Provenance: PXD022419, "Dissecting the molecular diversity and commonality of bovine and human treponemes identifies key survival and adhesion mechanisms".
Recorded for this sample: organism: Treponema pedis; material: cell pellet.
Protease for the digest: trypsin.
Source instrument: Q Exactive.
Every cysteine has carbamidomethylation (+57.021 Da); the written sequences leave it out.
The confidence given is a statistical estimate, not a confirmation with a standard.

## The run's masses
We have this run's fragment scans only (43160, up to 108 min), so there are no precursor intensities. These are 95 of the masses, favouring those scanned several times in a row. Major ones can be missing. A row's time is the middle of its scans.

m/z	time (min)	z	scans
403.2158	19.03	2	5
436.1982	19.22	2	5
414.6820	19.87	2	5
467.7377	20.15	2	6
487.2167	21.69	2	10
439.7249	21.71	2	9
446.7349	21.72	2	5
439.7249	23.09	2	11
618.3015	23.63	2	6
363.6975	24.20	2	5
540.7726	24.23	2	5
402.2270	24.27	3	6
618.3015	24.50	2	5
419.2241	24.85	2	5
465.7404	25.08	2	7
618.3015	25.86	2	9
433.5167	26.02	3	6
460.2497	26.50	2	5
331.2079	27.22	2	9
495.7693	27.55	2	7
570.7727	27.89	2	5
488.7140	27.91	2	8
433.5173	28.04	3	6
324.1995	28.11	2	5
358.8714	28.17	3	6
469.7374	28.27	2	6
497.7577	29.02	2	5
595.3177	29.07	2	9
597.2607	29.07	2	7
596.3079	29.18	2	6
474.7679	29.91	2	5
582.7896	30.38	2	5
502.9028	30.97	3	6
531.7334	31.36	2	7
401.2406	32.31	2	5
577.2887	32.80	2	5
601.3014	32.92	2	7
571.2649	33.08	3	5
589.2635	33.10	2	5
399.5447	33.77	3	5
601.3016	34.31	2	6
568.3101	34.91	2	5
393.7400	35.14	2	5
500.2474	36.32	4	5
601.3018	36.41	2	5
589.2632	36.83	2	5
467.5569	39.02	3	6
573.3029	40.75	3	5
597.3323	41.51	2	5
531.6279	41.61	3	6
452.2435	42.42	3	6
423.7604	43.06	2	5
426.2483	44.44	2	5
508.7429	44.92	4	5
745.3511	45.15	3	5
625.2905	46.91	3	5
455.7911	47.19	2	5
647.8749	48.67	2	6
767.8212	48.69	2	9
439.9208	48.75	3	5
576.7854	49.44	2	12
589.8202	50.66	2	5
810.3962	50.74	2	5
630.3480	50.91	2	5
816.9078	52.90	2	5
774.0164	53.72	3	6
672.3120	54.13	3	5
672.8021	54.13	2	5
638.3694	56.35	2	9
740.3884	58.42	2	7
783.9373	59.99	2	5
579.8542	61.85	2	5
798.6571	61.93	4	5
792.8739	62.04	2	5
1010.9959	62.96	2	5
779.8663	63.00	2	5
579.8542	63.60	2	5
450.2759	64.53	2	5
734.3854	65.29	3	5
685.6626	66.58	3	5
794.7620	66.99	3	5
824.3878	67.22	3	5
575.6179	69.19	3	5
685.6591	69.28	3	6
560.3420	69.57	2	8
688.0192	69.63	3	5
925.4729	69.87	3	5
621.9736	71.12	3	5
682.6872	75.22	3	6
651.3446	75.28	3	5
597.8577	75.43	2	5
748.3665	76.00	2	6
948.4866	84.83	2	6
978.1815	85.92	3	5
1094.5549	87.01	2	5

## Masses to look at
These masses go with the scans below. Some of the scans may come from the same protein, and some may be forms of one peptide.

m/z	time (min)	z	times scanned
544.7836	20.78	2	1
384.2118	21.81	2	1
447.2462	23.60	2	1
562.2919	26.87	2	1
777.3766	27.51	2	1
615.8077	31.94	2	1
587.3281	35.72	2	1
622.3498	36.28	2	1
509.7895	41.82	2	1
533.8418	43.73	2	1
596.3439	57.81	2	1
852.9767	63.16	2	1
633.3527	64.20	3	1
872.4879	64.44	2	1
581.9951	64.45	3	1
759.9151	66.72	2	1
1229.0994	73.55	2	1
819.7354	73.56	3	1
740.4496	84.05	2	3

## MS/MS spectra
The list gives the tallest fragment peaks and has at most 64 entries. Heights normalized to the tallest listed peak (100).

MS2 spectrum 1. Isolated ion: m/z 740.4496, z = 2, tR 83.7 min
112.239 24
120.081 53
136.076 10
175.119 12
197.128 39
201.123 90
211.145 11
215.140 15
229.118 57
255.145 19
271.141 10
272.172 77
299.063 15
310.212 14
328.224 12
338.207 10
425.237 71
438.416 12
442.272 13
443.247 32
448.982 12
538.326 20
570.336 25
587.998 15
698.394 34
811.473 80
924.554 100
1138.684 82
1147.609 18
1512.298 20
Candidate peptides:
#1 DIITLLIQGAGIPR, 0.99
Protein: DbpA RNA-binding protein (TPE_1195, S5ZU45, Treponema pedis)
Ion assignments: y1 at 175.119, int. IT-H2O at 197.128, a2 at 201.123, int. IP at 211.145, int. IT at 215.140, b2 at 229.118, y2-NH3 at 255.145, y2 at 272.172, int. IIT-H2O at 310.212, int. IIT at 328.224, b4-H2O at 425.237, y4 at 442.272, b4 at 443.247, b5-H2O at 538.326, y6 at 570.336, y7 at 698.394, y8 at 811.473, y9 at 924.554, y11 at 1138.684

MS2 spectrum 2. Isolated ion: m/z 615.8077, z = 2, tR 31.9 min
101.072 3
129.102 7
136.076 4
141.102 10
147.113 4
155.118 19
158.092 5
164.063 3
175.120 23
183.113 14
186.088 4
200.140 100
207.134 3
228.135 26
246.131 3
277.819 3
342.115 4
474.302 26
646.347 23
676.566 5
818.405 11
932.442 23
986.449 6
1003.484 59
Candidate peptides:
#1 NIANGDGDLSVR, 0.99
Protein: Methyl-accepting chemotaxis protein (TPE_0925, S6A3B7, Treponema pedis)
Ion assignments: y1-NH3 at 158.092, y1 at 175.120, int. AN at 186.088, a2 at 200.140, b2 at 228.135, y4 at 474.302, y6 at 646.347, y8 at 818.405, y9 at 932.442, y10-NH3 at 986.449, y10 at 1003.484

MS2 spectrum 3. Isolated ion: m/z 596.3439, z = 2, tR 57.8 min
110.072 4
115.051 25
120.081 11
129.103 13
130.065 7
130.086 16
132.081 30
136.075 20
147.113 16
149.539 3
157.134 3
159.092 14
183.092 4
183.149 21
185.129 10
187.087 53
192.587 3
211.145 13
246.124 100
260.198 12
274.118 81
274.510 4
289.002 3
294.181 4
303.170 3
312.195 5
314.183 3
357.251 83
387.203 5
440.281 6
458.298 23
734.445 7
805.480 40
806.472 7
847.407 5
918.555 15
Candidate peptides:
#1 SWIALYTPIK, 0.99
Protein: Methyl-accepting chemotaxis protein (TPE_0925, S6A3B7, Treponema pedis)
Ion assignments: y1-H2O at 129.103, y1-NH3 at 130.086, imm Y at 136.075, y1 at 147.113, int. IA-CO at 157.134, imm W at 159.092, int. PI-CO at 183.149, int. IA at 185.129, int. PI at 211.145, a2 at 246.124, y2 at 260.198, b2 at 274.118, int. TPI-H2O at 294.181, int. TPI at 312.195, y3 at 357.251, b3 at 387.203, y4-H2O at 440.281, y4 at 458.298, y6 at 734.445, y7 at 805.480, y8 at 918.555

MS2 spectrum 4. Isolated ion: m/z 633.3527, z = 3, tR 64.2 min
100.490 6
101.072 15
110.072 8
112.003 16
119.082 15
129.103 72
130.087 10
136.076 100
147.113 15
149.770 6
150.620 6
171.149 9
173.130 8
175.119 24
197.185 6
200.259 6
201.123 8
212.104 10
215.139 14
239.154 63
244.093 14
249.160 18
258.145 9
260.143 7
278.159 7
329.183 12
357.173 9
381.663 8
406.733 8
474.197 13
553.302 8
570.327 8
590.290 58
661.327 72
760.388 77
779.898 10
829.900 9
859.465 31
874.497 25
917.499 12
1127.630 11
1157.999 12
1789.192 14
Candidate peptides:
#1 QSLQIIENIVVAGTGAER, 0.90
Protein: Methyl-accepting chemotaxis protein (TPE_0925, S6A3B7, Treponema pedis)
Ion assignments: a1 at 101.072, y1 at 175.119, b3 at 329.183, b5-NH3 at 553.302, b5 at 570.327, y6 at 590.290, y7 at 661.327, y9 at 859.465

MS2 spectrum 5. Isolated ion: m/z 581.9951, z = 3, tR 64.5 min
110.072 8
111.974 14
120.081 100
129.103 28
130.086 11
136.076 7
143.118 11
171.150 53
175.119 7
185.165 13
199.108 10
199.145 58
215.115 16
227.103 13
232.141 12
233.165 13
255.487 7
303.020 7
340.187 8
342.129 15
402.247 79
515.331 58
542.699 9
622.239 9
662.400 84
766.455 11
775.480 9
Candidate peptides:
#1 VVLPEDGATSIFIGIGR, 0.90
Protein: DbpA RNA-binding protein (TPE_1195, S5ZU45, Treponema pedis)
Ion assignments: imm F at 120.081, a2 at 171.150, y1 at 175.119, int. PE-CO at 199.108, b2 at 199.145, y2-NH3 at 215.115, int. PE at 227.103, y2 at 232.141, int. LPE at 340.187, int. PED at 342.129, y4 at 402.247, y5 at 515.331, y6 at 662.400, y7 at 775.480

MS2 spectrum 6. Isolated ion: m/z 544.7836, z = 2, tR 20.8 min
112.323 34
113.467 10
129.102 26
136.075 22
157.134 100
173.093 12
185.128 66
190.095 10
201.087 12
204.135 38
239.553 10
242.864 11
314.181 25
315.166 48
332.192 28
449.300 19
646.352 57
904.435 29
Candidate peptides:
#1 LAEESNIQGK, 0.90
Protein: Methyl-accepting chemotaxis protein (TPE_0925, S6A3B7, Treponema pedis)
Ion assignments: y1-H2O at 129.102, a2 at 157.134, int. AE-CO at 173.093, b2 at 185.128, int. AE at 201.087, y2 at 204.135, y3-H2O at 314.181, y3-NH3 at 315.166, y3 at 332.192, y6 at 646.352, y8 at 904.435

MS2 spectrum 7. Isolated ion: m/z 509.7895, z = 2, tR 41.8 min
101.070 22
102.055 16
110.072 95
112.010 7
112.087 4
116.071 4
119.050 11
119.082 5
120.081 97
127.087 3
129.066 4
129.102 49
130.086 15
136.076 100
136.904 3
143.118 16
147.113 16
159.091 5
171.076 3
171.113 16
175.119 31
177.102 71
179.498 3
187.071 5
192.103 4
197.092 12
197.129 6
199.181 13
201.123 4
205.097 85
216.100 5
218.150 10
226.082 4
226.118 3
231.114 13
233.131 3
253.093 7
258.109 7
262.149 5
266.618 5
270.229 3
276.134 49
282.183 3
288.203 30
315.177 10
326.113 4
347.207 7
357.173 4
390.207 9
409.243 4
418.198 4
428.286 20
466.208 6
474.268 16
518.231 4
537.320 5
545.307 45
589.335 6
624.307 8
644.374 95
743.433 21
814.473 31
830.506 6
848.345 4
Candidate peptides:
#1 GFAVVAGEIR, 0.99
Protein: Methyl-accepting chemotaxis protein (TPE_0925, S6A3B7, Treponema pedis)
Ion assignments: int. AG-CO at 101.070, imm E at 102.055, imm R-NH3 at 112.087, imm F at 120.081, int. AG at 129.066, int. AV-CO at 143.118, int. AV at 171.113, y1 at 175.119, a2 at 177.102, int. GE at 187.071, b2 at 205.097, int. AGE at 258.109, b3 at 276.134, y2 at 288.203, b5 at 474.268, b6 at 545.307, y6 at 644.374, y7 at 743.433, y8 at 814.473

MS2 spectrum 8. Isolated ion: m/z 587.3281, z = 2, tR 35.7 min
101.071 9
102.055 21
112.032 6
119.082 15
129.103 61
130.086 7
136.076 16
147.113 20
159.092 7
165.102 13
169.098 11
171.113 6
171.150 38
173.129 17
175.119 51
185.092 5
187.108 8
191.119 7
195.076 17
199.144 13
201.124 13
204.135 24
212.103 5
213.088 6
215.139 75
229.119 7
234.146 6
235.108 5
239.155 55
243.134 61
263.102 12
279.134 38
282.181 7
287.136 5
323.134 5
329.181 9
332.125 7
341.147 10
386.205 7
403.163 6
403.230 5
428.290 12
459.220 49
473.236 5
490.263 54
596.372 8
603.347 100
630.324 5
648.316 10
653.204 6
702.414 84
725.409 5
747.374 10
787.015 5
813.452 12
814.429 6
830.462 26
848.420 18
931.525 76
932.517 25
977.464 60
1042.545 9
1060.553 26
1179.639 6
Candidate peptides:
#1 IETQVLSVER, 0.99
Protein: Methyl-accepting chemotaxis protein (TPE_0925, S6A3B7, Treponema pedis)
Ion assignments: imm Q at 101.071, imm E at 102.055, int. SV-H2O at 169.098, int. LS-CO at 173.129, y1 at 175.119, int. SV at 187.108, int. LS at 201.124, a2 at 215.139, int. VE at 229.119, b2 at 243.134, y2-NH3 at 287.136, int. TQV at 329.181, y3-NH3 at 386.205, y3 at 403.230, y4-NH3 at 473.236, y4 at 490.263, y5 at 603.347, y6 at 702.414, y7-NH3 at 813.452, y7 at 830.462, y8 at 931.525, y9-H2O at 1042.545, y9 at 1060.553

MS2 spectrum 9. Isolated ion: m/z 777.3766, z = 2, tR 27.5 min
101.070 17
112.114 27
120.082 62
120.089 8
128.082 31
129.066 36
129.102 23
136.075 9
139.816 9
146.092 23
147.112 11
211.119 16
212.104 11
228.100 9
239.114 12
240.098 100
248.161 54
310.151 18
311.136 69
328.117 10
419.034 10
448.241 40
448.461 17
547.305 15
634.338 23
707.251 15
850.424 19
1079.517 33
Candidate peptides:
#1 QQAFTQSESVAETK, 0.99
Protein: Methyl-accepting chemotaxis protein (TPE_0925, S6A3B7, Treponema pedis)
Ion assignments: a1 at 101.070, imm F at 120.082, y1-H2O at 129.102, y1 at 147.112, b2-H2O at 239.114, b2-NH3 at 240.098, y2 at 248.161, b3-H2O at 310.151, b3-NH3 at 311.136, y4 at 448.241, y5 at 547.305, y6 at 634.338, y8 at 850.424, y10 at 1079.517

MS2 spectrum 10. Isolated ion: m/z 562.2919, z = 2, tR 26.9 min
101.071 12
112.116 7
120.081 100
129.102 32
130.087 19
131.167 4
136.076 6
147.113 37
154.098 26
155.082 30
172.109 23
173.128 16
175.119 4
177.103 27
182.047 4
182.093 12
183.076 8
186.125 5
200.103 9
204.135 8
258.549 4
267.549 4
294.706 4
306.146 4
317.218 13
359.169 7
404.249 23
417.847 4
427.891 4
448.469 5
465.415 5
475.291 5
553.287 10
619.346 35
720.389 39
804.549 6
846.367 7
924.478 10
Candidate peptides:
#1 QAGFTGSASGIK, 0.99
Protein: DbpA RNA-binding protein (TPE_1195, S5ZU45, Treponema pedis)
Ion assignments: a1 at 101.071, imm F at 120.081, y1-H2O at 129.102, y1-NH3 at 130.087, y1 at 147.113, a2 at 172.109, b2-H2O at 182.093, b2-NH3 at 183.076, b2 at 200.103, int. GFT at 306.146, y3 at 317.218, y4 at 404.249, y5 at 475.291, precursor-H2O++ at 553.287, y7 at 619.346, y8 at 720.389, b10-H2O at 846.367, y10 at 924.478

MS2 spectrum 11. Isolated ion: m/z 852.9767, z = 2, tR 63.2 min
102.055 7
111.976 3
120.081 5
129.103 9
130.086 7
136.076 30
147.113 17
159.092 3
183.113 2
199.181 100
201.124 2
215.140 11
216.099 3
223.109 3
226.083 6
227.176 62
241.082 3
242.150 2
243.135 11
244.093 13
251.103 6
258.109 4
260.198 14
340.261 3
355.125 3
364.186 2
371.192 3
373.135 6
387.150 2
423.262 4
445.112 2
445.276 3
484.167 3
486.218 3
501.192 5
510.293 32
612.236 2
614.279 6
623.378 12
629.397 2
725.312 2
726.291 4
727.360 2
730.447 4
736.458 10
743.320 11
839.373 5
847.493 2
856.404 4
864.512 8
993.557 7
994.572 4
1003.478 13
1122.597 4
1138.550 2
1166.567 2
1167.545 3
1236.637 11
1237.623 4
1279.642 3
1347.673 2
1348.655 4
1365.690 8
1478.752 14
Candidate peptides:
#1 IIIENEEQLISYLK, 0.99
Protein: DbpA RNA-binding protein (TPE_1195, S5ZU45, Treponema pedis)
Ion assignments: imm E at 102.055, y1-H2O at 129.103, y1-NH3 at 130.086, imm Y at 136.076, y1 at 147.113, int. IS-H2O at 183.113, a2 at 199.181, int. IS at 201.124, int. IE-CO at 215.140, int. EN-CO at 216.099, int. SY-CO at 223.109, int. EN-H2O at 226.083, b2 at 227.176, int. QL at 242.150, int. IE at 243.135, int. EN at 244.093, int. SY at 251.103, int. EQ at 258.109, y2 at 260.198, b3 at 340.261, int. ENE-H2O at 355.125, int. ISY at 364.186, int. EQL at 371.192, int. ENE at 373.135, int. EEQ at 387.150, y3 at 423.262, int. IENE at 486.218, int. NEEQ at 501.192, y4 at 510.293, y5 at 623.378, y6 at 736.458, y7-NH3 at 847.493, y7 at 864.512, y8 at 993.557, y9 at 1122.597, y10 at 1236.637, y11-H2O at 1347.673, y11-NH3 at 1348.655, y11 at 1365.690, y12 at 1478.752

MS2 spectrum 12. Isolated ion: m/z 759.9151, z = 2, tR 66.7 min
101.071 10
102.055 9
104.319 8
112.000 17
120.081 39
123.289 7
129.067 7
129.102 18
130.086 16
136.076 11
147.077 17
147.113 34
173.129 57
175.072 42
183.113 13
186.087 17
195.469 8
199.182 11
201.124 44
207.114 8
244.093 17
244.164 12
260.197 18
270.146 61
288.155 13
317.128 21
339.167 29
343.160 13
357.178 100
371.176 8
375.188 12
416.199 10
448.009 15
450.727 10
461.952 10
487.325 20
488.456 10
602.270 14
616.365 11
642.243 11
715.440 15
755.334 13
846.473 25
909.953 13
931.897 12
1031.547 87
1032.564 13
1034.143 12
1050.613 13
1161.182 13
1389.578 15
Candidate peptides:
#1 SSISIGQMVENIIK, 0.99
Protein: Methyl-accepting chemotaxis protein (TPE_0925, S6A3B7, Treponema pedis)
Ion assignments: imm Q at 101.071, imm E at 102.055, y1-H2O at 129.102, y1-NH3 at 130.086, a2 at 147.077, y1 at 147.113, int. SI-CO at 173.129, b2 at 175.072, int. SI-H2O at 183.113, int. GQ at 186.087, int. SI at 201.124, int. EN at 244.093, y2 at 260.197, b3-H2O at 270.146, b3 at 288.155, int. GQM at 317.128, int. VEN at 343.160, b4-H2O at 357.178, b4 at 375.188, int. GQMV at 416.199, y4 at 487.325, y5 at 616.365, y6 at 715.440, y7 at 846.473, y9 at 1031.547

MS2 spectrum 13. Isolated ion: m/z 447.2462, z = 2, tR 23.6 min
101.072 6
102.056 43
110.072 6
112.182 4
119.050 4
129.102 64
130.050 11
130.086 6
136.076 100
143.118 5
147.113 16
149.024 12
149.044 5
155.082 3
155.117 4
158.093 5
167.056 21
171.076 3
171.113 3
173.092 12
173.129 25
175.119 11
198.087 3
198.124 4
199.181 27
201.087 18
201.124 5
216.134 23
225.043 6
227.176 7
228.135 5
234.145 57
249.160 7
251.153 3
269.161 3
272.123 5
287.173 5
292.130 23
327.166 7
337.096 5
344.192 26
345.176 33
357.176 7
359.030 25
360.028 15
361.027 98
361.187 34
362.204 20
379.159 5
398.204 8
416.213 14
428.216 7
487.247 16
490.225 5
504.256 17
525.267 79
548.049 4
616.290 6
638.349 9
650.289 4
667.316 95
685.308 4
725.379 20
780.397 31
Candidate peptides:
#1 ILYNNTR, 0.70
Protein: Methyl-accepting chemotaxis protein (TPE_0925, S6A3B7, Treponema pedis), if the peptide is right
Ion assignments: imm Y at 136.076, y1-NH3 at 158.093, y1 at 175.119, a2 at 199.181, b2 at 227.176, y4 at 504.256, y5-NH3 at 650.289, y5 at 667.316, y6 at 780.397
Further peaks fit a co-eluting peptide: SKAEAESLYQSK [z=3] - y1 at 147.113, b2 at 216.134, y2 at 234.145, b3 at 287.173, y3 at 362.204, b4 at 416.213, y4 at 525.267, b6 at 616.290, y5 at 638.349, y6 at 725.379

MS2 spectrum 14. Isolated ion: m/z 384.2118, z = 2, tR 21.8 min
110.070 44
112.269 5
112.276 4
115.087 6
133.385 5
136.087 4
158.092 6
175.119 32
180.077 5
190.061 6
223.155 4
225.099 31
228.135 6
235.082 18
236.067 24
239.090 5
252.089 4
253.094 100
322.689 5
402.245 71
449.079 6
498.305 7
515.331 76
Candidate peptides:
#1 DHIGGIR, 0.70
Protein: DbpA RNA-binding protein (TPE_1195, S5ZU45, Treponema pedis), if the peptide is right
Ion assignments: imm H at 110.070, y1-NH3 at 158.092, y1 at 175.119, a2 at 225.099, int. IGG at 228.135, b2-H2O at 235.082, b2 at 253.094, y4 at 402.245, y5-NH3 at 498.305, y5 at 515.331

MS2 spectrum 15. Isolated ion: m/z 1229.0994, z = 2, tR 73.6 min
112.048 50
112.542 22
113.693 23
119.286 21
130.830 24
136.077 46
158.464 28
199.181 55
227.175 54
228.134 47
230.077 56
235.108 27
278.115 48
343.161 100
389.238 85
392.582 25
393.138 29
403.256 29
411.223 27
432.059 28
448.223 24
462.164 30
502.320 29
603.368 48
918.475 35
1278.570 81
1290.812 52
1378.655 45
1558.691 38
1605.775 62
Candidate peptides:
#1 ILDNYSFVQVMNDEADTIIEK, 0.90
Protein: DbpA RNA-binding protein (TPE_1195, S5ZU45, Treponema pedis)
Ion assignments: imm Y at 136.077, a2 at 199.181, b2 at 227.175, int. LDN at 343.161, y3 at 389.238, int. DNY at 393.138, y4 at 502.320, y5 at 603.368, y8 at 918.475, y11 at 1278.570

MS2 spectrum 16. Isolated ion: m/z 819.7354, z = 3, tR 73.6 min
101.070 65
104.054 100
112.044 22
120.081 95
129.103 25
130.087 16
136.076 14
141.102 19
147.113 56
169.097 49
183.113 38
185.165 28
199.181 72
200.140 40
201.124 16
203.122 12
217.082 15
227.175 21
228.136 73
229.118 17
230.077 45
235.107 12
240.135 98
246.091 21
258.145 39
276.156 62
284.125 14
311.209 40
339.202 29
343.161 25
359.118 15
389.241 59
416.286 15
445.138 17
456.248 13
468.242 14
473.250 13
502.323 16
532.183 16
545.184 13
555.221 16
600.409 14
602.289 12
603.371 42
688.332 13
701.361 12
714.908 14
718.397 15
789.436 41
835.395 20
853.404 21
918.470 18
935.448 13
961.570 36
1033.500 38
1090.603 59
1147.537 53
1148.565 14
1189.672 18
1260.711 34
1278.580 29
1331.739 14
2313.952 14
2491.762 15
Same neutral mass as scan 15, in a different charge state and at about the same time. The peaks in common include scan 15's b2, y3, y4, y5, y8 and y11.
Candidate peptides:
#1 ILDNYSFVQVMNDEADTIIEK, 0.99
Protein: DbpA RNA-binding protein (TPE_1195, S5ZU45, Treponema pedis)
Ion assignments: imm Q at 101.070, imm M at 104.054, imm F at 120.081, y1-H2O at 129.103, y1-NH3 at 130.087, imm Y at 136.076, y1 at 147.113, a2 at 199.181, int. VQ-CO at 200.140, int. LD-CO at 201.124, int. DT at 217.082, b2 at 227.175, int. VQ at 228.136, int. LD at 229.118, int. DN at 230.077, int. SF at 235.107, int. MN at 246.091, y2-H2O at 258.145, y2 at 276.156, int. LDN at 343.161, int. NDE at 359.118, y3 at 389.241, b4 at 456.248, y4 at 502.323, b5-NH3 at 602.289, y5 at 603.371, b6-H2O at 688.332, y6-NH3 at 701.361, y6 at 718.397, y7 at 789.436, b7-H2O at 835.395, b7 at 853.404, y8 at 918.470, b8-NH3 at 935.448, y9 at 1033.500, y10 at 1147.537, y11 at 1278.580

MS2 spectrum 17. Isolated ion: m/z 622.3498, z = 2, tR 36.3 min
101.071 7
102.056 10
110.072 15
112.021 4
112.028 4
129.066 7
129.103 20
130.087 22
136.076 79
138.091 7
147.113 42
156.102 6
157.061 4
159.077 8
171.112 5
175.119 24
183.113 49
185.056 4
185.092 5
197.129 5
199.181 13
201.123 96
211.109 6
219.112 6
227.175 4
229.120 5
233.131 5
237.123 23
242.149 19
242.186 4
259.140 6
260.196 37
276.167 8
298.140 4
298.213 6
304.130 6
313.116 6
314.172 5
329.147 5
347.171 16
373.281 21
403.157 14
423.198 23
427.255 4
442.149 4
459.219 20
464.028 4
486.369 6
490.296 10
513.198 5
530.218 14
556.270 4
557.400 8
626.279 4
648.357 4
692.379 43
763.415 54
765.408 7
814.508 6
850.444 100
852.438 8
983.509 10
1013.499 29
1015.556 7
Candidate peptides:
#1 EVSNQEAIILK, 0.98
Protein: Methyl-accepting chemotaxis protein (TPE_0925, S6A3B7, Treponema pedis)
Ion assignments: imm Q at 101.071, a1 at 102.056, y1-H2O at 129.103, y1-NH3 at 130.087, y1 at 147.113, a2 at 201.123, b2-H2O at 211.109, b2 at 229.120, y2-H2O at 242.186, y2 at 260.196, b3-H2O at 298.140, int. AII at 298.213, int. EAI at 314.172, int. QEA at 329.147, y3 at 373.281, int. EAII at 427.255, y4 at 486.369, y5 at 557.400, y7 at 814.508
Further peaks fit a co-eluting peptide: AGTYSAAMTLTR [z=2] - b2 at 129.066, y1 at 175.119, y2 at 276.167, y4 at 490.296, y6 at 692.379, y7 at 763.415, y8 at 850.444

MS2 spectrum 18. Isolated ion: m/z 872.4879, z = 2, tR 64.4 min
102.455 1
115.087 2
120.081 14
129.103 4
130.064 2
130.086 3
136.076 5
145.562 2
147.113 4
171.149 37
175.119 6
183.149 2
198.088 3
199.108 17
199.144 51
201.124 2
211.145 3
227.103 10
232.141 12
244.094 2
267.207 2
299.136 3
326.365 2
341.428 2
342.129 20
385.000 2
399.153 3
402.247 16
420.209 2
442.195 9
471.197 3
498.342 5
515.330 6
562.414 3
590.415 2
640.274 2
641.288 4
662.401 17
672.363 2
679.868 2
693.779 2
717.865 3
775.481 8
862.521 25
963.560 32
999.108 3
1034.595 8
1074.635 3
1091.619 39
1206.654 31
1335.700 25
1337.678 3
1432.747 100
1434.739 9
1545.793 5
The same neutral mass as scan 5, in a different charge state and at about the same time. Shared peaks include that scan's b2, y1, y2, y4, y5, y6 and y7.
Candidate peptides:
#1 VVLPEDGATSIFIGIGR, 0.99
Protein: DbpA RNA-binding protein (TPE_1195, S5ZU45, Treponema pedis)
Ion assignments: imm F at 120.081, a2 at 171.149, y1 at 175.119, int. LP-CO at 183.149, int. PE-CO at 199.108, b2 at 199.144, int. SI at 201.124, int. LP at 211.145, int. PE at 227.103, y2 at 232.141, int. DGA at 244.094, int. PED at 342.129, int. PEDG at 399.153, y4 at 402.247, y5 at 515.330, y6 at 662.401, y7 at 775.481, y8 at 862.521, y9 at 963.560, y10 at 1034.595, y11 at 1091.619, y12 at 1206.654, y13 at 1335.700, y14 at 1432.747

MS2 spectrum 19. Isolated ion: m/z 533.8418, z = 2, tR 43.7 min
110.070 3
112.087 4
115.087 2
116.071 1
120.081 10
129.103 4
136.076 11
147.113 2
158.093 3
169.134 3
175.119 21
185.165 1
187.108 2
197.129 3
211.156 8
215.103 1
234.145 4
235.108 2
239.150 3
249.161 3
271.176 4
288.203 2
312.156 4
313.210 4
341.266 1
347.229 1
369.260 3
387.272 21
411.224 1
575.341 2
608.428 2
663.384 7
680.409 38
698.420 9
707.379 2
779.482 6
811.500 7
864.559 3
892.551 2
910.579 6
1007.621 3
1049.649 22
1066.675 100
Candidate peptides:
#1 IRPAIEVLR, 0.55
Protein: Uncharacterized protein (HNP76_000976, A0A7W8LLN9, Treponema ruminis), if the peptide is right
Ion assignments: imm R-NH3 at 112.087, y1-NH3 at 158.093, y1 at 175.119, y2-NH3 at 271.176, y2 at 288.203, y3-H2O at 369.260, y3 at 387.272, int. PAIE at 411.224, b6-NH3 at 663.384, b6 at 680.409, b7 at 779.482, precursor at 1066.675

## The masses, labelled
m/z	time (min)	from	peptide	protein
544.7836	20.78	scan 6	LAEESNIQGK	Methyl-accepting chemotaxis protein (S6A3B7)
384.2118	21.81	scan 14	DHIGGIR (uncertain)	DbpA RNA-binding protein (S5ZU45), if the peptide is right
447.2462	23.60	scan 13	ILYNNTR (uncertain)	Methyl-accepting chemotaxis protein (S6A3B7), if the peptide is right
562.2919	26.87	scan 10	QAGFTGSASGIK	DbpA RNA-binding protein (S5ZU45)
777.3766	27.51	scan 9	QQAFTQSESVAETK	Methyl-accepting chemotaxis protein (S6A3B7)
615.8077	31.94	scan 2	NIANGDGDLSVR	Methyl-accepting chemotaxis protein (S6A3B7)
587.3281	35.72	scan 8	IETQVLSVER	Methyl-accepting chemotaxis protein (S6A3B7)
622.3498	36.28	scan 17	EVSNQEAIILK	Methyl-accepting chemotaxis protein (S6A3B7)
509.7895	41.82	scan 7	GFAVVAGEIR	Methyl-accepting chemotaxis protein (S6A3B7)
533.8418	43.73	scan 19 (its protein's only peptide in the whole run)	IRPAIEVLR (uncertain)	Uncharacterized protein (A0A7W8LLN9), if the peptide is right (rests on one peptide)
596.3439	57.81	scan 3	SWIALYTPIK	Methyl-accepting chemotaxis protein (S6A3B7)
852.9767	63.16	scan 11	IIIENEEQLISYLK	DbpA RNA-binding protein (S5ZU45)
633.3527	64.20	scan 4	QSLQIIENIVVAGTGAER	Methyl-accepting chemotaxis protein (S6A3B7)
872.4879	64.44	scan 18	VVLPEDGATSIFIGIGR	DbpA RNA-binding protein (S5ZU45)
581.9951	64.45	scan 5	VVLPEDGATSIFIGIGR	DbpA RNA-binding protein (S5ZU45)
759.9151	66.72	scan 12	SSISIGQMVENIIK	Methyl-accepting chemotaxis protein (S6A3B7)
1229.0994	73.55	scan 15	ILDNYSFVQVMNDEADTIIEK	DbpA RNA-binding protein (S5ZU45)
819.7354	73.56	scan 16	ILDNYSFVQVMNDEADTIIEK	DbpA RNA-binding protein (S5ZU45)
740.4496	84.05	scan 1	DIITLLIQGAGIPR	DbpA RNA-binding protein (S5ZU45)

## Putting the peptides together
- Scans 1, 5, 10, 11, 15, 16 and 18: 5 peptides of DbpA RNA-binding protein (TPE_1195, S5ZU45, Treponema pedis). These scans cover residues 5-18, 59-70, 96-112, 120-133 and 141-161 of its 225 residues. Scan 14 may belong here too.
- Scans 2, 3, 4, 6, 7, 8, 9, 12 and 17: 9 peptides of Methyl-accepting chemotaxis protein (TPE_0925, S6A3B7, Treponema pedis). These scans cover residues 263-272, 333-344, 411-424, 441-464, 541-550, 552-561, 569-586 and 597-607 of its 705 residues. Scan 13 may belong here too.